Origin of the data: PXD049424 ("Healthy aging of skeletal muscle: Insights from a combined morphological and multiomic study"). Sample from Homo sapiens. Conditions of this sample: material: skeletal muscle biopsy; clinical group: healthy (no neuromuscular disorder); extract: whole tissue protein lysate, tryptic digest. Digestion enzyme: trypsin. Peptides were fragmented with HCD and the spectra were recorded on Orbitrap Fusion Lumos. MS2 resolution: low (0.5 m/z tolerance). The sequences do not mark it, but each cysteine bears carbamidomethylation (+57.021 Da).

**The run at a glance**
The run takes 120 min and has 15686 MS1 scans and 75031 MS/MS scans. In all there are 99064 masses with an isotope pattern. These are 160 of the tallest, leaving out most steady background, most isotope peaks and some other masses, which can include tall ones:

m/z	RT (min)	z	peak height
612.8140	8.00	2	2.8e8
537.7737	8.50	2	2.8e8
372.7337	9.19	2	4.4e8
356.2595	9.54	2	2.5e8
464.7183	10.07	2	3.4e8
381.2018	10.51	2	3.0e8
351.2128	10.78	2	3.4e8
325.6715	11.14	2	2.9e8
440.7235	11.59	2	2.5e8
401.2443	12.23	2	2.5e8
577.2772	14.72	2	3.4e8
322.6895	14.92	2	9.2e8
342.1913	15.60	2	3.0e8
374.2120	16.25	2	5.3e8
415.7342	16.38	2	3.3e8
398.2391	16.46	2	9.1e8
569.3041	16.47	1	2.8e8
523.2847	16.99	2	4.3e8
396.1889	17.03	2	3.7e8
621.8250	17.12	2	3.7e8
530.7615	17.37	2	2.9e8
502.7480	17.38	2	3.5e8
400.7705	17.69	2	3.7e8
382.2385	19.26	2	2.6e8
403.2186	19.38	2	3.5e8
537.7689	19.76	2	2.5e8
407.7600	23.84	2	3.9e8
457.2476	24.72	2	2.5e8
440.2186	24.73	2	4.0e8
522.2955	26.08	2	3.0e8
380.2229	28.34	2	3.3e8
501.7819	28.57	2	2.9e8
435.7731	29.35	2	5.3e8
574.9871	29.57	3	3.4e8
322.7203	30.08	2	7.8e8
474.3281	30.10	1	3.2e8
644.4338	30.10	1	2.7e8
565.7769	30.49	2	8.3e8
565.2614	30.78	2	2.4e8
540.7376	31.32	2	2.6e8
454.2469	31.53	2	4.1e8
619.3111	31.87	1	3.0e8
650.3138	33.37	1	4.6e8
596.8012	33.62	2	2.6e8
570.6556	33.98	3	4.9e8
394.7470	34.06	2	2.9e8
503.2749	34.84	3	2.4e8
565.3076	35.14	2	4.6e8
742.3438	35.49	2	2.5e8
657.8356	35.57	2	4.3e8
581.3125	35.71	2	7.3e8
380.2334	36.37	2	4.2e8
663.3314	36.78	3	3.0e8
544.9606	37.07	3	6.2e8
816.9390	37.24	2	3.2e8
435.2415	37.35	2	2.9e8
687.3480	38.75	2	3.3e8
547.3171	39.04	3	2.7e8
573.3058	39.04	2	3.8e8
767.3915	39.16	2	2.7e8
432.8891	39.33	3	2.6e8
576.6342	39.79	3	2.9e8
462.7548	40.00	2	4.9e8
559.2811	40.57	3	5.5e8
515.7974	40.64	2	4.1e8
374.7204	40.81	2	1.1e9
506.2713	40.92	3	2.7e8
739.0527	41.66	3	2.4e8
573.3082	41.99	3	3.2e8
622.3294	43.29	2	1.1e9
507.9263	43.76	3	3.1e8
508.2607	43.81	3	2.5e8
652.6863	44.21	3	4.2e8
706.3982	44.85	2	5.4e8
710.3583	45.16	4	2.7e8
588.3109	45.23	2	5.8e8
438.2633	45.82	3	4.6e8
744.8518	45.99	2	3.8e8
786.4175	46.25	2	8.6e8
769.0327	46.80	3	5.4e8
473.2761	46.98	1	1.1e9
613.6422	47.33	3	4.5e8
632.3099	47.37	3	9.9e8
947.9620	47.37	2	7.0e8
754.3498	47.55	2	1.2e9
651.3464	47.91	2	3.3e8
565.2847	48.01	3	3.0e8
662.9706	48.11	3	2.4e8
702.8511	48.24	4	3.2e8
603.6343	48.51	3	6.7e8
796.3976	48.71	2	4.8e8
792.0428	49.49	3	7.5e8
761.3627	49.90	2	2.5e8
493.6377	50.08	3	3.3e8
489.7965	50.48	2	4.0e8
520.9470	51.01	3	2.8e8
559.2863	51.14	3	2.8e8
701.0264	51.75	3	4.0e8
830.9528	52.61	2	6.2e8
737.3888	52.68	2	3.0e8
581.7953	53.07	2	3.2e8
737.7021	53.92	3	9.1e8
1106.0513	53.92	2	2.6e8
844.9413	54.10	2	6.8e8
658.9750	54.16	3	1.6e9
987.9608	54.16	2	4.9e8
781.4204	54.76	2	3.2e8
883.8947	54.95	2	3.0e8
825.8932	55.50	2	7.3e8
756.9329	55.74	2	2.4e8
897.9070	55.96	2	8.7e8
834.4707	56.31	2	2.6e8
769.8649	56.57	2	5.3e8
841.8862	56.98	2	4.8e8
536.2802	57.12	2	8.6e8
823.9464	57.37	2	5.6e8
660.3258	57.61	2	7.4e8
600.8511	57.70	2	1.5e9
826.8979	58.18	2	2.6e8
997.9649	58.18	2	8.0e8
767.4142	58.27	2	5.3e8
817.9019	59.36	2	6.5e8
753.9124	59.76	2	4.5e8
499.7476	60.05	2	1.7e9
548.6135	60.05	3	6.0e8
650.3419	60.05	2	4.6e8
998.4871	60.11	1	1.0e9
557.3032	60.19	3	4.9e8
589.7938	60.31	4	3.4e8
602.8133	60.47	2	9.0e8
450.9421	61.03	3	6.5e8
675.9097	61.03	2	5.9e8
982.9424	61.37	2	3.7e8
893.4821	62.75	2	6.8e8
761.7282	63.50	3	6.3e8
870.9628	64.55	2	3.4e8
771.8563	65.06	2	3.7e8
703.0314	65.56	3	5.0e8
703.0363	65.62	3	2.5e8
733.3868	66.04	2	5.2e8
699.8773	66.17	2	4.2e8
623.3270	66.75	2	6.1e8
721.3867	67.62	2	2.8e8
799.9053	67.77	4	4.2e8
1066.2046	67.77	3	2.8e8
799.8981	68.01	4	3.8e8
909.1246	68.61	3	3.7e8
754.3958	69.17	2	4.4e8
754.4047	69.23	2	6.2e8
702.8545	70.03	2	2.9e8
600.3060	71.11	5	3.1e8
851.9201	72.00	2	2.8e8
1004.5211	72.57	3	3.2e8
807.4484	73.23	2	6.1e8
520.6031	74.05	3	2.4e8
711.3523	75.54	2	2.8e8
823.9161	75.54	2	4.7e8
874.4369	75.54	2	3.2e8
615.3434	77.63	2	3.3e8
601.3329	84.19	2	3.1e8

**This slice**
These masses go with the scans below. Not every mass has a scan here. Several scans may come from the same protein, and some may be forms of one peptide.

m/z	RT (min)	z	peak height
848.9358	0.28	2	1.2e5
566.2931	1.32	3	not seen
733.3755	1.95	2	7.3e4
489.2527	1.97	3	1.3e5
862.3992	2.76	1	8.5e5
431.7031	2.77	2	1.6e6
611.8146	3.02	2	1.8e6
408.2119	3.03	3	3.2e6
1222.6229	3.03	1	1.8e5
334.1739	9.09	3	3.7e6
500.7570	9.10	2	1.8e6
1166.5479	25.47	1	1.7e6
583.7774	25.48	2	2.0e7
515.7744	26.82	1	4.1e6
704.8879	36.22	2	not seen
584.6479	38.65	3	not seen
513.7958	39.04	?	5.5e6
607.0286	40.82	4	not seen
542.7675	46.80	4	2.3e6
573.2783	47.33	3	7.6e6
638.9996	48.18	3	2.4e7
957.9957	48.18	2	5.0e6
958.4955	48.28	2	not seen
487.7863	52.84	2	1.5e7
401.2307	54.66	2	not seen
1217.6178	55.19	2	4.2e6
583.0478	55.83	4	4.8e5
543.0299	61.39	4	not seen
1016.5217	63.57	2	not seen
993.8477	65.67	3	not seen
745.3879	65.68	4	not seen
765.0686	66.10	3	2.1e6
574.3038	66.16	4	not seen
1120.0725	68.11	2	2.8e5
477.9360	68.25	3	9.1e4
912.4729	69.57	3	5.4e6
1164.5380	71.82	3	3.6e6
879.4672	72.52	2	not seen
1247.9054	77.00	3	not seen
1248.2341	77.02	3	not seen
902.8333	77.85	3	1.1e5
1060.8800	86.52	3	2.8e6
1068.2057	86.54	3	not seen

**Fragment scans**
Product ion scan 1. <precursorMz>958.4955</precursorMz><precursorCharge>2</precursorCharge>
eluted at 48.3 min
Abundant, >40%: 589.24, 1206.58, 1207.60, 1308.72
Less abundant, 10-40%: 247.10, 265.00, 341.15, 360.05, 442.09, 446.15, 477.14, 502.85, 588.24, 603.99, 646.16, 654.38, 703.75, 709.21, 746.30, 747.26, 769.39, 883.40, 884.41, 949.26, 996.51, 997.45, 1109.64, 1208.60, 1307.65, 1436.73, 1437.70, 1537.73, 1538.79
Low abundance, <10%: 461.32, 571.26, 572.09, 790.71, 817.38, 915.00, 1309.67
Peptide: YTLTETPLLHTAQEAAR via the M+1 peak
Certainty: highly likely
Runners-up: n/a
From: Nebulin (NEB, P20929)
Marked peaks:
247.10 → b2-H2O
265.00 → b2
360.05 → b3-H2O
442.09 → y8^2+
446.15 → y4
461.32 → b4-H2O
603.99 → y11^2+
654.38 → y12^2+
709.21 → b6
746.30 → y7
769.39 → y14^2+
883.40 → y8
884.41 → y8 iso1
949.26 → prec-H2O^2+
996.51 → y9
997.45 → y9 iso1
1109.64 → y10
1206.58 → y11
1207.60 → y11 iso1
1307.65 → y12
1436.73 → y13
1537.73 → y14
1538.79 → y14 iso1

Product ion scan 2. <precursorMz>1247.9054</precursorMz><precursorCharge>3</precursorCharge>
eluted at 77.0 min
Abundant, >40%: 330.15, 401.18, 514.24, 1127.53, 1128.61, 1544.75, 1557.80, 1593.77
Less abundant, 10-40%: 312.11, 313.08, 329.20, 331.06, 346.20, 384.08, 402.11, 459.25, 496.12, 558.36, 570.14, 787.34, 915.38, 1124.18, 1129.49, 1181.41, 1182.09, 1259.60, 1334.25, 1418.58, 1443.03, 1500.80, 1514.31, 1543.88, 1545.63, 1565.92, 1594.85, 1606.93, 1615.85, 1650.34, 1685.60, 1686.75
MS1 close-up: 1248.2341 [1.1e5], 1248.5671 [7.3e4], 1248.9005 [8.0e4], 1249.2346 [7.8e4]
Peptide: NSQALVSDMDYRNYLHQWTCMPDQNDVIQAK via the M+1 peak
Certainty: more likely than not
Runners-up: NSQALVSDMDYRN[Deamidated]YLHQWTCMPDQNDVIQAK (less likely)
From: Nebulin (NEB, P20929)
Marked peaks (top candidate):
312.11 → b3-H2O
313.08 → b3-NH3
329.20 → y3-NH3
330.15 → b3
346.20 → y3
384.08 → b4-NH3
401.18 → b4
402.11 → b4 iso1
459.25 → y4
514.24 → b5
558.36 → y5
787.34 → y7 or a8
915.38 → y8
1124.18 → y18^2+
1127.53 → y10
1128.61 → y10 iso1
1181.41 → y19^2+
1418.58 → y12

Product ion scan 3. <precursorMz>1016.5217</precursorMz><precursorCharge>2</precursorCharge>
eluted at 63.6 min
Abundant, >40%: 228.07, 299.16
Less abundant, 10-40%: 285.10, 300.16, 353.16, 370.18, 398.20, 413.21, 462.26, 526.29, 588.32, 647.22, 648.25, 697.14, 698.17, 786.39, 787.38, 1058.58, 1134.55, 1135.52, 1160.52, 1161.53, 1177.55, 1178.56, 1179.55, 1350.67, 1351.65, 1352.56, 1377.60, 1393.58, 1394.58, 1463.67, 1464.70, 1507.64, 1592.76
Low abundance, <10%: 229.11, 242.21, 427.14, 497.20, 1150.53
Peptide: INAVQISEPLYRDAWEK
Certainty: highly likely
Runners-up: n/a
From: Nebulin (NEB, P20929)
Marked peaks:
228.07 → b2
299.16 → b3
370.18 → a4
398.20 → b4
462.26 → y3
526.29 → b5
648.25 → y5
786.39 → y6-H2O
787.38 → y6-NH3
1160.52 → y9-NH3
1177.55 → y9
1393.58 → y11

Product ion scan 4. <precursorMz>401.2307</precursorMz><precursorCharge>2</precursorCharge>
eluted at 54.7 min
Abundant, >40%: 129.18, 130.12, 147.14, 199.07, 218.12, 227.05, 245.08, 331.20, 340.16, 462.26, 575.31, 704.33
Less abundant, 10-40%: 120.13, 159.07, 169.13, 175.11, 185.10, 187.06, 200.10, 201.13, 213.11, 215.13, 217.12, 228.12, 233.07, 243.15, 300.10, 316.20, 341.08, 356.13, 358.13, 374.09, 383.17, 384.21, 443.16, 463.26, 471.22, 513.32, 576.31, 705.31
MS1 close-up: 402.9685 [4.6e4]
Peptide: PEIMLAK
Certainty: almost certain
Runners-up: n/a
From: Nebulin (NEB, P20929)
Marked peaks:
147.14 → y1
199.07 → a2
218.12 → y2
227.05 → b2
331.20 → y3
340.16 → b3
443.16 → a4
462.26 → y4
463.26 → y4 iso1
471.22 → b4
575.31 → y5
576.31 → y5 iso1
704.33 → y6
705.31 → y6 iso1

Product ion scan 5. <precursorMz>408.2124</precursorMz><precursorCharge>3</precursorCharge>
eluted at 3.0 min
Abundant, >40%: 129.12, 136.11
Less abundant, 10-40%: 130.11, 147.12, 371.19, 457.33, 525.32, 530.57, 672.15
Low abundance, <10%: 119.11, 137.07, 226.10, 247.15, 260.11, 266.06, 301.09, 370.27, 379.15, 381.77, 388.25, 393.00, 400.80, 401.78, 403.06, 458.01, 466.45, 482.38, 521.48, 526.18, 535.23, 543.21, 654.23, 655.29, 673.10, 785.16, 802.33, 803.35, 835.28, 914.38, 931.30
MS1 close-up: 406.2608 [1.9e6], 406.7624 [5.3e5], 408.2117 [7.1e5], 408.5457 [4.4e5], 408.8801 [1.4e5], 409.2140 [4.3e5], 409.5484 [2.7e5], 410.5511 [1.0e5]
Peptide: YKENYHQIK
Certainty: almost certain
Runners-up: n/a
From: Nebulin (NEB, P20929)
Marked peaks:
129.12 → y1-H2O
136.11 → imm. Y
147.12 → y1
260.11 → y2
371.19 → y3-NH3
388.25 → y3
403.06 → b3-H2O
457.33 → y7-H2O^2+
482.38 → b7^2+
525.32 → y4
530.57 → y8^2+
535.23 → b4
802.33 → y6
835.28 → b6
914.38 → y7-NH3
931.30 → y7

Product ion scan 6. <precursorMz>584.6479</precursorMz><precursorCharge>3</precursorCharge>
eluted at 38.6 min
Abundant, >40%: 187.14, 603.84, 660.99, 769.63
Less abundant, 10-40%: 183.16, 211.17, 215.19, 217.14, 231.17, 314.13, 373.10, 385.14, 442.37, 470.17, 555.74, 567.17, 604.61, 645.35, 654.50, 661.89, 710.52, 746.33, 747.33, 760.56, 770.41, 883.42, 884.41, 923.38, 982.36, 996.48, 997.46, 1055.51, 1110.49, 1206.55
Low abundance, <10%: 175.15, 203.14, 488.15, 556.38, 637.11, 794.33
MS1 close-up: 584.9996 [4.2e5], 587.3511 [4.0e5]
Peptide: TLTETPLLHTAQEAAR
Certainty: almost certain
Runners-up: n/a
From: Nebulin (NEB, P20929)
Marked peaks:
175.15 → y1
187.14 → a2
215.19 → b2
442.37 → y8^2+
555.74 → y10^2+
603.84 → y11^2+
645.35 → y6
654.50 → y12^2+
746.33 → y7
747.33 → y7 iso1
760.56 → y14-H2O^2+
769.63 → y14^2+
883.42 → y8
884.41 → y8 iso1
996.48 → y9
997.46 → y9 iso1
1206.55 → y11

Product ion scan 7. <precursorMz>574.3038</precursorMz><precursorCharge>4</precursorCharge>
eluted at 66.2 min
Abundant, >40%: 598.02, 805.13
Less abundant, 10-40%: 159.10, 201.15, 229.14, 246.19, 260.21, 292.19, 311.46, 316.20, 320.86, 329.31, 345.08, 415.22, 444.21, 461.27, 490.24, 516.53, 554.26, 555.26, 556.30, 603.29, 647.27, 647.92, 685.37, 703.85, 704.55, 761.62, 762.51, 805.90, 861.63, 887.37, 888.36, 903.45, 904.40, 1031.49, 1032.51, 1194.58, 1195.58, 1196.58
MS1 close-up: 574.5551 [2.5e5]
Peptide: KVTDQISDIVYKDDLN[Deamidated]WLK
Certainty: more likely than not
Runners-up: KVTDQISDIVYKDDLNWLK via the M+1 peak (less likely); KVTDQ[Deamidated]ISDIVYKDDLNWLK (less likely)
From: Nebulin (NEB, P20929)
Marked peaks (top candidate):
159.10 → imm. W
260.21 → y2
329.31 → b3
444.21 → b4
554.26 → b5-H2O
555.26 → b5-NH3
556.30 → b5-NH3 iso1
598.02 → y9^2+
647.92 → y10^2+
685.37 → b6
704.55 → y11^2+
761.62 → y12^2+
805.13 → y13^2+
887.37 → b8 or y7-NH3
904.40 → y7
1032.51 → y8

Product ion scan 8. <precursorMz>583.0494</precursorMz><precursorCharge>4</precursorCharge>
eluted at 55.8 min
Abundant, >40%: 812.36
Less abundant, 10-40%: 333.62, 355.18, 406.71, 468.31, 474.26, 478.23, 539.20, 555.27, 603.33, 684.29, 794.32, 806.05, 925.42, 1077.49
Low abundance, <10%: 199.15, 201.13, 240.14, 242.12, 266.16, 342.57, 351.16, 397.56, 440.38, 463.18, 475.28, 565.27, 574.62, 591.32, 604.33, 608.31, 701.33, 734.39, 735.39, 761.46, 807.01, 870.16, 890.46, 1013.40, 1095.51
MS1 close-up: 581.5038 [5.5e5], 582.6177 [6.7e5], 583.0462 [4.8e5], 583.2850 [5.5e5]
Peptide: KAYDLQSDNLYKSDLEWLK
Certainty: highly likely
Runners-up: n/a
From: Nebulin (NEB, P20929)
Marked peaks:
242.12 → y2-H2O
478.23 → b4
591.32 → b5 or y9^2+
701.33 → b6-H2O
734.39 → y18^3+
806.05 → y13^2+
812.36 → b14-H2O^2+
870.16 → y14^2+
890.46 → y7

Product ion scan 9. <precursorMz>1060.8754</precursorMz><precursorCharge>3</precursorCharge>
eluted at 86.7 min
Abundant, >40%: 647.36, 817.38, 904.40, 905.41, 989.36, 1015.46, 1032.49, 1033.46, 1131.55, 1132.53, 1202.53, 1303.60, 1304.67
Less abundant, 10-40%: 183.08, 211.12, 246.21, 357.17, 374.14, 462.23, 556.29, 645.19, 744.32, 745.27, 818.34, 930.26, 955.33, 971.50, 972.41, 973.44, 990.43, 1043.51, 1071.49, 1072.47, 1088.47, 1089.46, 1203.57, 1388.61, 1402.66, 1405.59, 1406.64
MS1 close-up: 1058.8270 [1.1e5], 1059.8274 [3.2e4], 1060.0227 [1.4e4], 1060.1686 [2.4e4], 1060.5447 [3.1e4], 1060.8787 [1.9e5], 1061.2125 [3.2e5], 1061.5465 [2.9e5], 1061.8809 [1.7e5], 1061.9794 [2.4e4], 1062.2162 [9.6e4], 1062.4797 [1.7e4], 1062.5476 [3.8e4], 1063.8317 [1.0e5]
Peptide: ENLQNYNLVTDTPLYVTAVQSGINASEVK
Certainty: almost certain
Runners-up: n/a
From: Nebulin (NEB, P20929)
Marked peaks:
246.21 → y2
357.17 → b3 or y3-H2O
462.23 → y4
647.36 → y6
744.32 → b6-H2O
817.38 → y8
818.34 → y8 iso1
904.40 → y9
905.41 → y9 iso1
971.50 → b8-H2O
972.41 → b8-NH3
973.44 → b8-NH3 iso1
989.36 → b8
990.43 → b8 iso1
1015.46 → y10-NH3
1032.49 → y10
1033.46 → y10 iso1
1071.49 → b9-NH3
1072.47 → b9-NH3 iso1
1088.47 → b9
1131.55 → y11
1132.53 → y11 iso1
1202.53 → y12
1203.57 → y12 iso1
1303.60 → y13
1304.67 → y13 iso1
1388.61 → b12-NH3
1402.66 → y14
1405.59 → b12
1406.64 → b12 iso1

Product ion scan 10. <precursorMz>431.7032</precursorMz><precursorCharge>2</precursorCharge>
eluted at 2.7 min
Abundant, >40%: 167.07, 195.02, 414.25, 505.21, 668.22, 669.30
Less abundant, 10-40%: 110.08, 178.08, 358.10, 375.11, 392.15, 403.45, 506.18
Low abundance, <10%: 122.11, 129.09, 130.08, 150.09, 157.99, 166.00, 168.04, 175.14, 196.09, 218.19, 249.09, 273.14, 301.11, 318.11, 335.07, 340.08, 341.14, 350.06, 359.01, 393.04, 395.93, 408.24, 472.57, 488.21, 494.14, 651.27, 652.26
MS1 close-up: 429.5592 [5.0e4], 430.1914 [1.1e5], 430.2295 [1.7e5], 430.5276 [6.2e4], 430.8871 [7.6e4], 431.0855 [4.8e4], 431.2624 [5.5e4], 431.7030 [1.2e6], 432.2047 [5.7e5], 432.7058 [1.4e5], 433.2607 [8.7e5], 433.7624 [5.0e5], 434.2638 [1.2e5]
Peptide: GHYIGCR
Certainty: almost certain
Runners-up: n/a
From: Nebulin (NEB, P20929)
Marked peaks:
110.08 → imm. H
157.99 → y1-NH3
167.07 → a2
175.14 → y1
195.02 → b2
318.11 → y2-NH3
335.07 → y2
340.08 → b3-H2O
358.10 → b3
359.01 → b3 iso1
375.11 → y3-NH3
392.15 → y3
393.04 → y3 iso1
403.45 → y6^2+
488.21 → y4-NH3
505.21 → y4
506.18 → y4 iso1
651.27 → y5-NH3
652.26 → y5-NH3 iso1
668.22 → y5
669.30 → y5 iso1

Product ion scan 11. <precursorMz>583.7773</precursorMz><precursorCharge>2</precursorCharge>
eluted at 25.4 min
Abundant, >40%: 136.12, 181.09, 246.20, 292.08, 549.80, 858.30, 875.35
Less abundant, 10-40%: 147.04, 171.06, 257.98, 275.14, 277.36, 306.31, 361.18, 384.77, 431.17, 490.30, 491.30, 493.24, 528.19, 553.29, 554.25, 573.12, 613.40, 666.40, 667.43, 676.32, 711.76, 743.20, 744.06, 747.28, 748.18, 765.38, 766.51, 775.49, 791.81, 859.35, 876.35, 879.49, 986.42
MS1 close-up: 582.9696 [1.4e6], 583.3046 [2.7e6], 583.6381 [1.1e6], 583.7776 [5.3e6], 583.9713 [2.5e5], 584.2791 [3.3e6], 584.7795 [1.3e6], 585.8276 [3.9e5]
Peptide: YQQAWEDVK
Certainty: almost certain
Runners-up: n/a
From: Nebulin (NEB, P20929)
Marked peaks:
147.04 → y1
246.20 → y2
275.14 → b2-NH3
292.08 → b2
361.18 → y3
490.30 → y4
676.32 → y5
747.28 → y6
748.18 → y6 iso1
875.35 → y7
876.35 → y7 iso1
986.42 → y8-NH3

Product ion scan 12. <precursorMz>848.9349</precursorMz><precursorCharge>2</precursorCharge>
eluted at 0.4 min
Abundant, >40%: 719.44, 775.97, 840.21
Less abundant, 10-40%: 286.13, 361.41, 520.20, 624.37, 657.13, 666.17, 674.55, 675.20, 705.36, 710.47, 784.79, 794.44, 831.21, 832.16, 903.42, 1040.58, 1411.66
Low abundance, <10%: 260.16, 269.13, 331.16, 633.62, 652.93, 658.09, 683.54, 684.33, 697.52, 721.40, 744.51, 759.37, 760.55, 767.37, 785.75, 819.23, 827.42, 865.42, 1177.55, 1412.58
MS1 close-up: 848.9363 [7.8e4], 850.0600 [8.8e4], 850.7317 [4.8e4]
Peptide: ERPHHHAGNQTTALK
Certainty: almost certain
Runners-up: n/a
From: Nebulin (NEB, P20929)
Marked peaks:
260.16 → y2
269.13 → b2-NH3
286.13 → b2
331.16 → y3
520.20 → b4
657.13 → b5
697.52 → y13-H2O^2+
710.47 → b13-H2O^2+
719.44 → b13^2+
775.97 → b14^2+
784.79 → y14^2+
794.44 → b6
840.21 → prec-H2O^2+
865.42 → b7
903.42 → y9
1040.58 → y10
1177.55 → y11
1411.66 → y13
1412.58 → y13 iso1

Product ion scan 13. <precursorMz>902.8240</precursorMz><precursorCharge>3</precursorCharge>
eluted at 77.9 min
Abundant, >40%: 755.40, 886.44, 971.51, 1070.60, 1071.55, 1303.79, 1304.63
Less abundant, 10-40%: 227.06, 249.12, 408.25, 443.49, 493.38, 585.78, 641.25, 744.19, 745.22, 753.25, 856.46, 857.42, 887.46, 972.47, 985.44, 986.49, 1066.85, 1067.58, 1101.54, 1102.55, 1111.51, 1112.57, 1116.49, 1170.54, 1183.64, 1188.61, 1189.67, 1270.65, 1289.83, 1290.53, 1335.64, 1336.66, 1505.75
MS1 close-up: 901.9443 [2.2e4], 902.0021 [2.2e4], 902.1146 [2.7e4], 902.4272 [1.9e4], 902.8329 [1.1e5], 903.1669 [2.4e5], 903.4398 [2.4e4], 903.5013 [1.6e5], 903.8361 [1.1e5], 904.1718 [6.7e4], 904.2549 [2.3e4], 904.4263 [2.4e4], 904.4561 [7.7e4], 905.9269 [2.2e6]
Peptide: LYRTR[Deamidated]PEALSFTSIVDTPEVVLAK
Certainty: less likely
Runners-up: LYR[Deamidated]TRPEALSFTSIVDTPEVVLAK (less likely)
From: Nebulin (NEB, P20929), if the peptide is right
Marked peaks (top candidate):
249.12 → a2
585.78 → b10-H2O^2+
641.25 → y6-NH3
755.40 → y7
856.46 → y8
857.42 → y8 iso1
886.44 → y17-H2O^2+
971.51 → y9
972.47 → y9 iso1
1070.60 → y10
1071.55 → y10 iso1
1101.54 → b9
1102.55 → b9 iso1
1170.54 → b10-H2O
1183.64 → y11
1188.61 → b10 or b21^2+
1270.65 → y12
1335.64 → b11
1336.66 → b11 iso1
1505.75 → b13-H2O

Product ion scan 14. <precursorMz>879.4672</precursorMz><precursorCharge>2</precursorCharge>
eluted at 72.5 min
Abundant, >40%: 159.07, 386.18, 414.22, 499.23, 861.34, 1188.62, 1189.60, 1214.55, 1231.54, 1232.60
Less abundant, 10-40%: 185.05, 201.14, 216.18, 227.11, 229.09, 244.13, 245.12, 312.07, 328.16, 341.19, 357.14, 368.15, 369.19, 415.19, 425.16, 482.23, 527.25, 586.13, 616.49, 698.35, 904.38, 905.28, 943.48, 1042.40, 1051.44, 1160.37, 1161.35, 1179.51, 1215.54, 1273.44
Peptide: GIGWLPEGSVEVMR[Deamidated]VK
Certainty: less likely
Runners-up: n/a
From: Nebulin (NEB, P20929), if the peptide is right
Marked peaks:
159.07 → imm. W
229.09 → y2-NH3
386.18 → a4 or y3-NH3
414.22 → b4
415.19 → b4 iso1
499.23 → a5
527.25 → b5
616.49 → y11^2+
861.34 → y7
1231.54 → y11
1232.60 → y11 iso1

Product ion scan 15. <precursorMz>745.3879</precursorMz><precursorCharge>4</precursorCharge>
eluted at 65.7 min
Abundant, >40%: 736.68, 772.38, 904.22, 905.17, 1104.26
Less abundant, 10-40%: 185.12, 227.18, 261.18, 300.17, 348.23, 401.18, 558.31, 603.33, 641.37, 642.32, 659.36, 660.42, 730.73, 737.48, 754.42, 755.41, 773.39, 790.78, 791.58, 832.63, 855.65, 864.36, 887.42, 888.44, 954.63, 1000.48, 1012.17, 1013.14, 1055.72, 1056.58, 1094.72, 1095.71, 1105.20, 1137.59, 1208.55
Peptide: DKSNITIPSDTPEMLQAHINALQISNK
Certainty: almost certain
Runners-up: n/a
From: Nebulin (NEB, P20929)
Marked peaks:
261.18 → y2
348.23 → y3
558.31 → b5
603.33 → y16^3+
641.37 → b6-H2O
659.36 → b6
660.42 → b6 iso1
754.42 → b7-H2O
772.38 → b7
773.39 → y7
790.78 → y14^2+
855.65 → y15^2+
887.42 → y8
888.44 → y8 iso1
904.22 → y16^2+
954.63 → y17^2+
1000.48 → y9
1012.17 → y18^2+
1055.72 → y19^2+
1094.72 → b20-H2O^2+
1104.26 → y20^2+
1137.59 → y10
1208.55 → y11

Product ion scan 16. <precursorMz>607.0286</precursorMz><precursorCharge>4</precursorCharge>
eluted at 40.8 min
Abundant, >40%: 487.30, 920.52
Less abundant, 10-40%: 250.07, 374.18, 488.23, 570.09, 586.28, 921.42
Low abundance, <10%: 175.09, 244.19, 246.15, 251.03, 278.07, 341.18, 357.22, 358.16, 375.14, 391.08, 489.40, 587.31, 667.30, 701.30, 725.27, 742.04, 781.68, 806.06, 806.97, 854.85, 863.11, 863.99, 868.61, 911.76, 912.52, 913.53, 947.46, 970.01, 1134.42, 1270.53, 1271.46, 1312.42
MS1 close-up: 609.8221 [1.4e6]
Peptide: NYLHQWMCHPDQNDVIQAR
Certainty: almost certain
Runners-up: n/a
From: Nebulin (NEB, P20929)
Marked peaks:
175.09 → y1
244.19 → y4^2+
246.15 → y2
250.07 → a2
278.07 → b2
357.22 → y3-NH3
374.18 → y3
375.14 → y3 iso1
391.08 → b3
487.30 → y4
488.23 → y4 iso1
586.28 → y5
701.30 → y6
742.04 → b11^2+
806.06 → b12^2+
863.11 → b13^2+
911.76 → b14-H2O^2+ or b14-NH3^2+
920.52 → b14^2+
970.01 → b15^2+
1270.53 → b9
1271.46 → b9 iso1

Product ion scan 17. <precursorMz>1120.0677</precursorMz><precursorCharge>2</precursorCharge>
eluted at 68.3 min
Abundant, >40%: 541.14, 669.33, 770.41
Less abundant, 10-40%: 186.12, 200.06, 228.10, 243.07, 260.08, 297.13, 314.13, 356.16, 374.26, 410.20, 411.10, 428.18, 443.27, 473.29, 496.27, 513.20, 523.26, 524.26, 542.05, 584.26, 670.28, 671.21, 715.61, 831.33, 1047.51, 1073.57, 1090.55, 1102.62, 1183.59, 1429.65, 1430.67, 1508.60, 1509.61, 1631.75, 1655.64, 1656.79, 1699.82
Peptide: NAQNIFCDSVYR[Deamidated]TPVVNLK
Certainty: highly likely
Runners-up: n/a
From: Nebulin (NEB, P20929)
Marked peaks:
186.12 → b2
243.07 → y2-NH3
260.08 → y2
297.13 → b3-NH3
314.13 → b3
356.16 → y3-H2O
374.26 → y3
410.20 → b4-H2O
411.10 → b4-NH3
428.18 → b4
473.29 → y4
513.20 → a5
523.26 → b5-H2O
524.26 → b5-NH3
541.14 → b5
542.05 → b5 iso1
669.33 → y6
670.28 → y6 iso1
770.41 → y7
831.33 → b7-NH3
1073.57 → y9-NH3
1090.55 → y9

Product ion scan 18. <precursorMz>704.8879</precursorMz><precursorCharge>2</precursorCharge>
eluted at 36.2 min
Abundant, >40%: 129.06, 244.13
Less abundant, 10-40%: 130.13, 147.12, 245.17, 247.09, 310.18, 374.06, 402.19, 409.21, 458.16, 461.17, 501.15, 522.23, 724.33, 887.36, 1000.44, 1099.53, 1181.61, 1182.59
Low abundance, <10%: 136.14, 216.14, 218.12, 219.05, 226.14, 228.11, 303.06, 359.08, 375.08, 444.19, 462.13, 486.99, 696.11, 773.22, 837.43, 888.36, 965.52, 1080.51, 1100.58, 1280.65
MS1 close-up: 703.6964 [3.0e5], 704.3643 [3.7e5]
Peptide: KVTDQISDIVYK
Certainty: almost certain
Runners-up: n/a
From: Nebulin (NEB, P20929)
Marked peaks:
129.06 → y1-H2O
136.14 → imm. Y
147.12 → y1
228.11 → b2
310.18 → y2
409.21 → y3
444.19 → b4
522.23 → y4
724.33 → y6
837.43 → y7
887.36 → b8
888.36 → b8 iso1
965.52 → y8
1000.44 → b9
1080.51 → y9
1099.53 → b10
1100.58 → b10 iso1
1181.61 → y10
1182.59 → y10 iso1
1280.65 → y11

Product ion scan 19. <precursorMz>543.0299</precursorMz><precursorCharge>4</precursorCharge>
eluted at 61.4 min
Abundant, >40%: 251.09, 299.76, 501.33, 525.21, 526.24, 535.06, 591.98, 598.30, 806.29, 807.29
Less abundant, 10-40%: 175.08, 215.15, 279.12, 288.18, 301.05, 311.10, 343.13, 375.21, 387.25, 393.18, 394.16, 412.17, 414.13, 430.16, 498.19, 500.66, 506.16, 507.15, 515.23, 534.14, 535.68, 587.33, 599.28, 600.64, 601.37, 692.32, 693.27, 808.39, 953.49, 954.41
Peptide: HYFHQWTSLLEEPNVIR
Certainty: almost certain
Runners-up: n/a
From: Nebulin (NEB, P20929)
Marked peaks:
175.08 → y1
251.09 → y4^2+
288.18 → y2
299.76 → y5^2+
301.05 → b2
387.25 → y3
430.16 → b3-H2O
500.66 → b7^2+
501.33 → y4
591.98 → b9-H2O^2+
598.30 → y5
599.28 → y5 iso1
600.64 → b9^2+

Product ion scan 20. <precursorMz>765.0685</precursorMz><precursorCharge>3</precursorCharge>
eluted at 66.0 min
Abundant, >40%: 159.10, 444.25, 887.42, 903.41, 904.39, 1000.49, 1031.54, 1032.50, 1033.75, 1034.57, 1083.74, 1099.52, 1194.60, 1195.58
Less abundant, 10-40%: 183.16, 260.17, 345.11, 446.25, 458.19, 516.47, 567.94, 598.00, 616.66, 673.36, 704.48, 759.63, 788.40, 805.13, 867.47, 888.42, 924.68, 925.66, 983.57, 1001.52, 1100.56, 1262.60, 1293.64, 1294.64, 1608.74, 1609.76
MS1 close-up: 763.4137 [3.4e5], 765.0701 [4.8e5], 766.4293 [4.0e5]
Compared with scan 18, the neutral mass is about 884.42 Da heavier. Shared peaks include that scan's b4, b8, b9 and b10. Shifted by that mass: scan 18's y1 to 1031.54 (y8 here), y2 to 1194.60 (y9 here), y3 to 1293.64 (y10 here), y6 to 1608.74 (y13 here).
Peptide: KVTDQISDIVYKDDLNWLK
Certainty: highly likely
Runners-up: n/a
From: Nebulin (NEB, P20929)
Marked peaks:
159.10 → imm. W
260.17 → y2
444.25 → b4
446.25 → y3
516.47 → y8^2+
598.00 → y9^2+
616.66 → b16^3+
673.36 → y5
788.40 → y6
805.13 → y13^2+
867.47 → b15^2+
887.42 → b8
888.42 → b8 iso1
903.41 → y7
904.39 → y7 iso1
924.68 → b16^2+
925.66 → y15^2+
1000.49 → b9
1001.52 → b9 iso1
1031.54 → y8
1032.50 → y8 iso1
1033.75 → y17^2+
1099.52 → b10
1100.56 → b10 iso1
1194.60 → y9
1195.58 → y9 iso1
1262.60 → b11
1293.64 → y10
1294.64 → y10 iso1
1608.74 → y13
1609.76 → y13 iso1

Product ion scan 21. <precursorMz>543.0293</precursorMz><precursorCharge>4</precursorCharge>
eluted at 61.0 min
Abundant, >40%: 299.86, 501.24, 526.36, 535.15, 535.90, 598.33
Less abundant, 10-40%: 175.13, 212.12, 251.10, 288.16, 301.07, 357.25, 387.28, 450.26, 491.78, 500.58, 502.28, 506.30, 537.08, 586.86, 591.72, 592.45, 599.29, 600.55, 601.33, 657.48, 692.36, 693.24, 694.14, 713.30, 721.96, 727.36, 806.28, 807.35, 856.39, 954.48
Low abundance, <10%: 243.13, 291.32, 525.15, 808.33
Same precursor as scan 19 and at about the same time. The peaks in common include scan 19's y1, y2, y3, y4, y4^2+, y5 and y5^2+.
Peptide: HYFHQWTSLLEEPNVIR
Certainty: almost certain
Runners-up: n/a
From: Nebulin (NEB, P20929)
Marked peaks:
175.13 → y1
251.10 → y4^2+
288.16 → y2
299.86 → y5^2+
357.25 → b5^2+
387.28 → y3
450.26 → b6^2+
501.24 → y4
502.28 → y4 iso1
535.15 → b8-H2O^2+
591.72 → b9-H2O^2+
598.33 → y5
599.29 → y5 iso1
657.48 → b10^2+
713.30 → b5
721.96 → b11^2+
727.36 → y6
856.39 → y7

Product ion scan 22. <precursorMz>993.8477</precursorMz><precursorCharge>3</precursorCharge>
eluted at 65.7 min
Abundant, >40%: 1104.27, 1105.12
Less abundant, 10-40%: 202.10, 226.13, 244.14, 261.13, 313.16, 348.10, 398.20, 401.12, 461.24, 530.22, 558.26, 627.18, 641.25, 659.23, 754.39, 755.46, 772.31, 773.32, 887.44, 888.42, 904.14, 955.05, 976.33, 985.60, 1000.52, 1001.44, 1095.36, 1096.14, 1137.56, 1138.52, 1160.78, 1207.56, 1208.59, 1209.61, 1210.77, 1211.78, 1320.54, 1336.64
Peptide: DKSNITIPSDTPEMLQAHINALQISNK via the M+1 peak
Certainty: highly likely
Runners-up: n/a
From: Nebulin (NEB, P20929)
Marked peaks:
226.13 → b2-H2O
244.14 → b2
261.13 → y2
313.16 → b3-H2O
348.10 → y3
461.24 → y4
530.22 → a5
558.26 → b5
641.25 → b6-H2O
659.23 → b6
754.39 → b7-H2O
772.31 → b7
773.32 → y7
887.44 → y8
888.42 → y8 iso1
904.14 → y16^2+
1000.52 → y9
1001.44 → y9 iso1
1104.27 → y20^2+
1137.56 → y10
1160.78 → y21^2+
1208.59 → y11
1209.61 → y11 iso1
1336.64 → y12

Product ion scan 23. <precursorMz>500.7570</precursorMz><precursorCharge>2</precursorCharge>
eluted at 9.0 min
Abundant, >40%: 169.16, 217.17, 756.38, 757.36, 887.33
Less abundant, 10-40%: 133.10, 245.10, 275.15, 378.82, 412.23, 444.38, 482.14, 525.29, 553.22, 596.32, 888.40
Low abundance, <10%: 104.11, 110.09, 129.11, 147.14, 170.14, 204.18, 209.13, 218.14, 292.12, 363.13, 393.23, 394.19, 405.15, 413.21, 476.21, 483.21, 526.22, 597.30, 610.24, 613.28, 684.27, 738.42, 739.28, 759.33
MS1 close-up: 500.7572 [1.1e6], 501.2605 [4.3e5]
Peptide: IMCAIHAGK
Certainty: almost certain
Runners-up: n/a
From: Nebulin (NEB, P20929)
Marked peaks:
104.11 → imm. M
110.09 → imm. H
129.11 → y1-H2O
147.14 → y1
204.18 → y2
217.17 → a2
245.10 → b2
275.15 → y3
378.82 → y7^2+
405.15 → b3
412.23 → y4
413.21 → y4 iso1
444.38 → y8^2+
476.21 → b4
525.29 → y5
526.22 → y5 iso1
596.32 → y6
597.30 → y6 iso1
738.42 → y7-H2O
739.28 → y7-NH3
756.38 → y7
757.36 → y7 iso1
887.33 → y8
888.40 → y8 iso1

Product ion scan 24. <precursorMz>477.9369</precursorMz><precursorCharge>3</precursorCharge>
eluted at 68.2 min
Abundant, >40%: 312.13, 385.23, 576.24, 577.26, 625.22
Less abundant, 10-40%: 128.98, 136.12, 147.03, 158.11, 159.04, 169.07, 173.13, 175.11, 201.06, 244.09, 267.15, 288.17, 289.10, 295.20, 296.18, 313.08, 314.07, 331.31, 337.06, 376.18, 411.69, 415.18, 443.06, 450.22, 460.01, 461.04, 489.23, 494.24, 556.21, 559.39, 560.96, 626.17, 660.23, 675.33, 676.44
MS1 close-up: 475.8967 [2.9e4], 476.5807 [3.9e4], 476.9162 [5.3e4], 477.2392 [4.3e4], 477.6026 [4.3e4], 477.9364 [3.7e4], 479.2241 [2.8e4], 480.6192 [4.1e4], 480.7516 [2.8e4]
Peptide: ISIPVDMVSISAAK via the M+1 peak
Certainty: almost certain
Runners-up: n/a
From: Nebulin (NEB, P20929)
Marked peaks:
147.03 → y1
173.13 → a2
201.06 → b2
289.10 → y3
376.18 → y4
489.23 → y5
559.39 → y11^2+
576.24 → y6
577.26 → y6 iso1
625.22 → b6
626.17 → b6 iso1
675.33 → y7

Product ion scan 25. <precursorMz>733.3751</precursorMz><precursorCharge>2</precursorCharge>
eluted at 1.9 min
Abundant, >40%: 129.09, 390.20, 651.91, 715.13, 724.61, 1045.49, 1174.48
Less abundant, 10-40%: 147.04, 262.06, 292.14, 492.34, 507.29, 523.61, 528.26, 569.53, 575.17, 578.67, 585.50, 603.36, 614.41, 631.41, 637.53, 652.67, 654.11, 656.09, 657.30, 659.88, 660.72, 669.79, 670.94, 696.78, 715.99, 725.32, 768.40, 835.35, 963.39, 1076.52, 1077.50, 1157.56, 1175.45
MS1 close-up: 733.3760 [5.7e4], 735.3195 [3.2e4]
Relative to scan 5, the neutral mass is about 243.12 Da heavier. The peaks in common include that scan's b6 and y1. Shifted by that mass, divided by the ion's charge: that scan's y3 to 631.41 (y5 here), y4 to 768.40 (y6 here), y6 to 1045.49 (y8 here), y7 to 1174.48 (y9 here), y8^2+ to 651.91 (y10^2+ here).
Peptide: YKENYHQIKDK
Certainty: almost certain
Runners-up: n/a
From: Nebulin (NEB, P20929)
Marked peaks:
129.09 → y1-H2O
147.04 → y1
262.06 → y2
292.14 → b2
390.20 → y3
507.29 → a4
614.41 → y5-NH3
631.41 → y5
651.91 → y10^2+
724.61 → prec-H2O^2+
725.32 → prec-NH3^2+
768.40 → y6
835.35 → b6
963.39 → b7
1045.49 → y8
1076.52 → b8
1077.50 → b8 iso1
1157.56 → y9-NH3
1174.48 → y9
1175.45 → y9 iso1

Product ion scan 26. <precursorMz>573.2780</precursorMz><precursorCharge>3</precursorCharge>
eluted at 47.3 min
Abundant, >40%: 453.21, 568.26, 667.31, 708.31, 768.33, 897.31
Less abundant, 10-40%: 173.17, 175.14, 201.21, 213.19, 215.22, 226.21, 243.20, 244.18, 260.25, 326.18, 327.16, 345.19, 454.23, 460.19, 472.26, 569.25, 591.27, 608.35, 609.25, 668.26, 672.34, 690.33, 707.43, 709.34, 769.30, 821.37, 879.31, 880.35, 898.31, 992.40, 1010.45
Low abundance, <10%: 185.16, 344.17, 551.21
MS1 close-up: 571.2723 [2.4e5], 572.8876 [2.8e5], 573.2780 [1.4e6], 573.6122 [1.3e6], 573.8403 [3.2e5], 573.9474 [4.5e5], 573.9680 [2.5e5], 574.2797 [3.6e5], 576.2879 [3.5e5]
Peptide: DKYTTVLETVDYDR
Certainty: highly likely
Runners-up: n/a
From: Nebulin (NEB, P20929)
Marked peaks:
175.14 → y1
453.21 → y3
454.23 → y3 iso1
551.21 → y4-NH3
568.26 → y4
569.25 → y4 iso1
591.27 → b5-H2O
609.25 → b5
667.31 → y5
668.26 → y5 iso1
690.33 → b6-H2O
708.31 → b6
709.34 → b6 iso1
768.33 → y6
769.30 → y6 iso1
821.37 → b7
897.31 → y7
898.31 → y7 iso1
1010.45 → y8

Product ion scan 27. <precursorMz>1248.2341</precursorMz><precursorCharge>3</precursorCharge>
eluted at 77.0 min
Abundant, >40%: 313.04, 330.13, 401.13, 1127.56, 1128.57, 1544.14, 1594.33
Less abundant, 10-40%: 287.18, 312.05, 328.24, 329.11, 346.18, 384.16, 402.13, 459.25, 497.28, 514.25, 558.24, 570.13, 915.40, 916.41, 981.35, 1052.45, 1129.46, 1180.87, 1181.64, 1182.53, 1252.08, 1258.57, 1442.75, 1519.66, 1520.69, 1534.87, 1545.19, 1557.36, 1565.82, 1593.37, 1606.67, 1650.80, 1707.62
Peptide: NSQALVSDMDYRNYLHQWTCMPDQNDVIQAK via the M+2 peak
Certainty: more likely than not
Runners-up: NSQALVSDMDYRN[Deamidated]YLHQWTCMPDQNDVIQAK via the M+1 peak (less likely); NSQALVSDMDYRNYLHQ[Deamidated]WTCMPDQNDVIQAK via the M+1 peak (less likely)
From: Nebulin (NEB, P20929)
Marked peaks (top candidate):
312.05 → b3-H2O
313.04 → b3-NH3
328.24 → y3-H2O or y6-H2O^2+
329.11 → y3-NH3
330.13 → b3
346.18 → y3
384.16 → b4-NH3
401.13 → b4
402.13 → b4 iso1
459.25 → y4
497.28 → b5-NH3
514.25 → b5
558.24 → y5
915.40 → y8
916.41 → y8 iso1
1127.56 → y10
1128.57 → y10 iso1
1180.87 → y19^2+ or y29^3+
1258.57 → y11
1519.66 → y13
1520.69 → y13 iso1
1534.87 → b25^2+

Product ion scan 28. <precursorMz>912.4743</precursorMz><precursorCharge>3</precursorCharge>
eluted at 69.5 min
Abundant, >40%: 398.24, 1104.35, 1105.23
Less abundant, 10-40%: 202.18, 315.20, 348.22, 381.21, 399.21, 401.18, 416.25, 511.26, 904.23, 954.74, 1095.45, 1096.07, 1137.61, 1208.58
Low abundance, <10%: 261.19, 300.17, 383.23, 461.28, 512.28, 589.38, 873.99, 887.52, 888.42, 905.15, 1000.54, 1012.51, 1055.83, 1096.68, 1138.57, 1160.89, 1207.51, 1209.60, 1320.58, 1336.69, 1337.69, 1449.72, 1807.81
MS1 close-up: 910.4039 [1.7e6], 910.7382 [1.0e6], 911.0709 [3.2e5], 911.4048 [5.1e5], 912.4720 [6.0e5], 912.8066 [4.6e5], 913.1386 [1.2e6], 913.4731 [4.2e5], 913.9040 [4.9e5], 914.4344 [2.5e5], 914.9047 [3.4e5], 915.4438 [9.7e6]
Against scan 15, this peptide measures about 243.12 Da lighter. Shared peaks include scan 15's y8, y9, y11, y16^2+, y17^2+, y18^2+, y19^2+ and y20^2+. Moved by the same mass: that scan's b5 to 315.20 (b3 here), b6 to 416.25 (b4 here).
Peptide: SNITIPSDTPEMLQAHINALQISNK
Certainty: almost certain
Runners-up: n/a
From: Nebulin (NEB, P20929)
Marked peaks:
202.18 → b2
261.19 → y2
315.20 → b3
348.22 → y3
398.24 → b4-H2O
416.25 → b4
461.28 → y4
511.26 → b5-H2O
589.38 → y5
887.52 → y8
888.42 → y8 iso1
904.23 → y16^2+
954.74 → y17^2+
1000.54 → y9
1012.51 → y18^2+
1055.83 → y19^2+
1095.45 → y20-H2O^2+ or y20-NH3^2+
1104.35 → y20^2+
1137.61 → y10 or b11-H2O
1160.89 → y21^2+
1208.58 → y11
1209.60 → y11 iso1
1336.69 → y12
1337.69 → y12 iso1
1449.72 → y13

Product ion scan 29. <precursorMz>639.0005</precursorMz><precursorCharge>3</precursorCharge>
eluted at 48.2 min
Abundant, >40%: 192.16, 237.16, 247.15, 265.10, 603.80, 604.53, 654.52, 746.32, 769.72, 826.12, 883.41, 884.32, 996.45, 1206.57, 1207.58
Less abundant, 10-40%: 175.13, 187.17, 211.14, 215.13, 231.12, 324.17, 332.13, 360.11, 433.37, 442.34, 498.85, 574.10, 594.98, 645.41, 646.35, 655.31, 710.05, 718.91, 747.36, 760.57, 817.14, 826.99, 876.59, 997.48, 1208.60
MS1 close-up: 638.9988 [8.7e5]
Against scan 6, the neutral mass is about 163.06 Da heavier. Recurring here: that scan's y7, y8, y8^2+, y9, y11, y11^2+, y12^2+ and y14^2+.
Peptide: YTLTETPLLHTAQEAAR
Certainty: almost certain
Runners-up: n/a
From: Nebulin (NEB, P20929)
Marked peaks:
175.13 → y1
237.16 → a2
265.10 → b2
360.11 → b3-H2O
433.37 → y8-H2O^2+
442.34 → y8^2+
498.85 → y9^2+
594.98 → y11-H2O^2+
603.80 → y11^2+
645.41 → y6
646.35 → y6 iso1
654.52 → y12^2+
710.05 → y13-H2O^2+
718.91 → y13^2+
746.32 → y7
747.36 → y7 iso1
760.57 → y14-H2O^2+
769.72 → y14^2+
817.14 → y15-H2O^2+
826.12 → y15^2+
876.59 → y16^2+
883.41 → y8
884.32 → y8 iso1
996.45 → y9
997.48 → y9 iso1
1206.57 → y11
1207.58 → y11 iso1

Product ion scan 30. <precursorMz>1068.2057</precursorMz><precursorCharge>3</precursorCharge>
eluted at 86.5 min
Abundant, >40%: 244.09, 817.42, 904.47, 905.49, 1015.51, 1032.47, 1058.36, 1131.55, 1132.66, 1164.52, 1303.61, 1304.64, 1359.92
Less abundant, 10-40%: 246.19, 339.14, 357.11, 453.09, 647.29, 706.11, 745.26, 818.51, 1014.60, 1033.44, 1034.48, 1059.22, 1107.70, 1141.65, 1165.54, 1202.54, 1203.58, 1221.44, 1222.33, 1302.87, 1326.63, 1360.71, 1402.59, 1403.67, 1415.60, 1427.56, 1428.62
Compared with scan 9, this peptide measures about 21.99 Da heavier. Shared peaks include scan 9's y6, y8, y9, y10, y11, y12, y13 and y14. Moved by the same mass: that scan's b12 to 1427.56.
Peptide: ENLQNYNLVTDTPLYVTAVQSGINASEVK and a sodium ion in place of a proton (+21.982 Da), position not fixed by the fragments
Certainty: highly likely
Runners-up: n/a
From: Nebulin (NEB, P20929)
Marked peaks:
244.09 → b2
246.19 → y2
339.14 → b3-H2O
357.11 → b3
453.09 → y9^2+
647.29 → y6
745.26 → b6-NH3
817.42 → y8
818.51 → y8 iso1
904.47 → y9
905.49 → y9 iso1
1015.51 → y10-NH3
1032.47 → y10
1033.44 → y10 iso1
1058.36 → y20^2+
1107.70 → y21^2+
1131.55 → y11
1132.66 → y11 iso1
1164.52 → y22^2+
1202.54 → y12
1203.58 → y12 iso1
1221.44 → y23^2+
1302.87 → y24^2+
1303.61 → y13
1304.64 → y13 iso1
1326.63 → b11 or b24-H2O^2+
1359.92 → y25^2+
1402.59 → y14
1403.67 → y14 iso1
1427.56 → b12
1428.62 → b12 iso1

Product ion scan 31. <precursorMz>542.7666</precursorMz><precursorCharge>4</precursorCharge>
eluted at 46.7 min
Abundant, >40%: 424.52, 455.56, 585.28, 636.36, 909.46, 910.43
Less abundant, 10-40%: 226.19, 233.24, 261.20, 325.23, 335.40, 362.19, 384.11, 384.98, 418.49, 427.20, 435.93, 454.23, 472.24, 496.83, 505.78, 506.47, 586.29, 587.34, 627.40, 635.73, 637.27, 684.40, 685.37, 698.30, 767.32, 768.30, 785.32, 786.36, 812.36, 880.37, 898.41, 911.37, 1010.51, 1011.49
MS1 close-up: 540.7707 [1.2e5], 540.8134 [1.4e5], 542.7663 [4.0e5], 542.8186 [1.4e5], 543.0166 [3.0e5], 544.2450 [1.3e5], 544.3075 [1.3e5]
Peptide: MQGHMISLPYTPQVIHCR
Certainty: highly likely
Runners-up: n/a
From: Nebulin (NEB, P20929)
Marked peaks:
424.52 → y10^3+
454.23 → b4
472.24 → y3
505.78 → y8^2+
585.28 → y4 or b5
587.34 → y9^2+
635.73 → y10^2+
684.40 → y5
685.37 → y5 iso1
698.30 → b6
767.32 → b7-H2O
785.32 → b7
786.36 → b7 iso1
812.36 → y6
880.37 → b8-H2O
898.41 → b8
909.46 → y7
910.43 → y7 iso1
1010.51 → y8
1011.49 → y8 iso1

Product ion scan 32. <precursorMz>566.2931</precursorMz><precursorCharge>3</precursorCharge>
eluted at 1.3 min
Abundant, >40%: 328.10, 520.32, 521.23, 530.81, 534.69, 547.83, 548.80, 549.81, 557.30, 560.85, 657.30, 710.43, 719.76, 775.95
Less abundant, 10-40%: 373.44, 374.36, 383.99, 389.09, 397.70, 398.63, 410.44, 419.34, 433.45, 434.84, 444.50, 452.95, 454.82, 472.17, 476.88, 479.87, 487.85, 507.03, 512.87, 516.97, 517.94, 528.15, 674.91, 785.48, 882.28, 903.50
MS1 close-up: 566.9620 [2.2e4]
The same neutral mass as scan 12, in a different charge state. Recurring here: scan 12's b4, b5, b13^2+, b14^2+ and y9.
Peptide: ERPHHHAGNQTTALK
Certainty: highly likely
Runners-up: n/a
From: Nebulin (NEB, P20929)
Marked peaks:
397.70 → b6^2+
433.45 → b7^2+
520.32 → b4
657.30 → b5
719.76 → b13^2+
775.95 → b14^2+
903.50 → y9

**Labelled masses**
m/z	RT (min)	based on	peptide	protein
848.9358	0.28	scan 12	ERPHHHAGNQTTALK	NEB
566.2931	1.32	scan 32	ERPHHHAGNQTTALK	NEB
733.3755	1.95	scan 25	YKENYHQIKDK	NEB
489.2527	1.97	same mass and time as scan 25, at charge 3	YKENYHQIKDK	NEB
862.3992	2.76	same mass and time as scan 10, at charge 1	GHYIGCR	NEB
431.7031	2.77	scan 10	GHYIGCR	NEB
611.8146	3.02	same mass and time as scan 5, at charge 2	YKENYHQIK	NEB
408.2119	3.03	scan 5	YKENYHQIK	NEB
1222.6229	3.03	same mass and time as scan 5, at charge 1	YKENYHQIK	NEB
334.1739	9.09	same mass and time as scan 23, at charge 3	IMCAIHAGK	NEB
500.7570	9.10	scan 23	IMCAIHAGK	NEB
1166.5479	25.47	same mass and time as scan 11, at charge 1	YQQAWEDVK	NEB
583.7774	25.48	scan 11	YQQAWEDVK	NEB
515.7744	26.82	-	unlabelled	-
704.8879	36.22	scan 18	KVTDQISDIVYK	NEB
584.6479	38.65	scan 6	TLTETPLLHTAQEAAR	NEB
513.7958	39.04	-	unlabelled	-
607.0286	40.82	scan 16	NYLHQWMCHPDQNDVIQAR	NEB
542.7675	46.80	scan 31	MQGHMISLPYTPQVIHCR	NEB
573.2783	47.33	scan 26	DKYTTVLETVDYDR	NEB
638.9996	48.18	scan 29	YTLTETPLLHTAQEAAR	NEB
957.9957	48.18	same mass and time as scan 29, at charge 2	YTLTETPLLHTAQEAAR	NEB
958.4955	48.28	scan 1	YTLTETPLLHTAQEAAR via the M+1 peak	NEB
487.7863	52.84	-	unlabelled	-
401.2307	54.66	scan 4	PEIMLAK	NEB
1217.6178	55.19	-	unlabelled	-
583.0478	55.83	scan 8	KAYDLQSDNLYKSDLEWLK	NEB
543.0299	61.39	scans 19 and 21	HYFHQWTSLLEEPNVIR	NEB
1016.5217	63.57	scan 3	INAVQISEPLYRDAWEK	NEB
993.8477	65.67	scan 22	DKSNITIPSDTPEMLQAHINALQISNK via the M+1 peak	NEB
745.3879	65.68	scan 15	DKSNITIPSDTPEMLQAHINALQISNK	NEB
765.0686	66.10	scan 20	KVTDQISDIVYKDDLNWLK	NEB
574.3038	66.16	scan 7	KVTDQISDIVYKDDLN[Deamidated]WLK (uncertain)	NEB
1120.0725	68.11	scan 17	NAQNIFCDSVYR[Deamidated]TPVVNLK	NEB
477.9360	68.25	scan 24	ISIPVDMVSISAAK via the M+1 peak	NEB
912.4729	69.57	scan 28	SNITIPSDTPEMLQAHINALQISNK	NEB
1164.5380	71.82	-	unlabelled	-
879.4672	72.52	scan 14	GIGWLPEGSVEVMR[Deamidated]VK (only a guess)	NEB, if the peptide is right
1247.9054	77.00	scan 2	NSQALVSDMDYRNYLHQWTCMPDQNDVIQAK via the M+1 peak (uncertain)	NEB
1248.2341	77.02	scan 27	NSQALVSDMDYRNYLHQWTCMPDQNDVIQAK via the M+2 peak (uncertain)	NEB
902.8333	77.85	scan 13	LYRTR[Deamidated]PEALSFTSIVDTPEVVLAK (only a guess)	NEB, if the peptide is right
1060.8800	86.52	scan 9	ENLQNYNLVTDTPLYVTAVQSGINASEVK	NEB
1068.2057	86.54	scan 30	ENLQNYNLVTDTPLYVTAVQSGINASEVK, carrying a sodium ion in place of a proton (+21.982 Da) at an undetermined site	NEB

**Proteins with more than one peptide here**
- Scans 1, 2, 3, 4, 5, 6, 7, 8, 9, 10, 11, 12, 15, 16, 17, 18, 19, 20, 21, 22, 23, 24, 25, 26, 27, 28, 29, 30, 31 and 32: 23 peptides of Nebulin (NEB, P20929). These scans cover residues 3713-3719, 4032-4040, 4188-4214, 4346-4364, 4414-4430, 4459-4467, 4504-4510, 4544-4557, 5596-5614, 5772-5802, 5892-5908, 6026-6044, 6271-6287, 6341-6392, 6535-6553, 6764-6781 and 6904-6918 of its 8525 residues. Scans 13 and 14 may belong here too.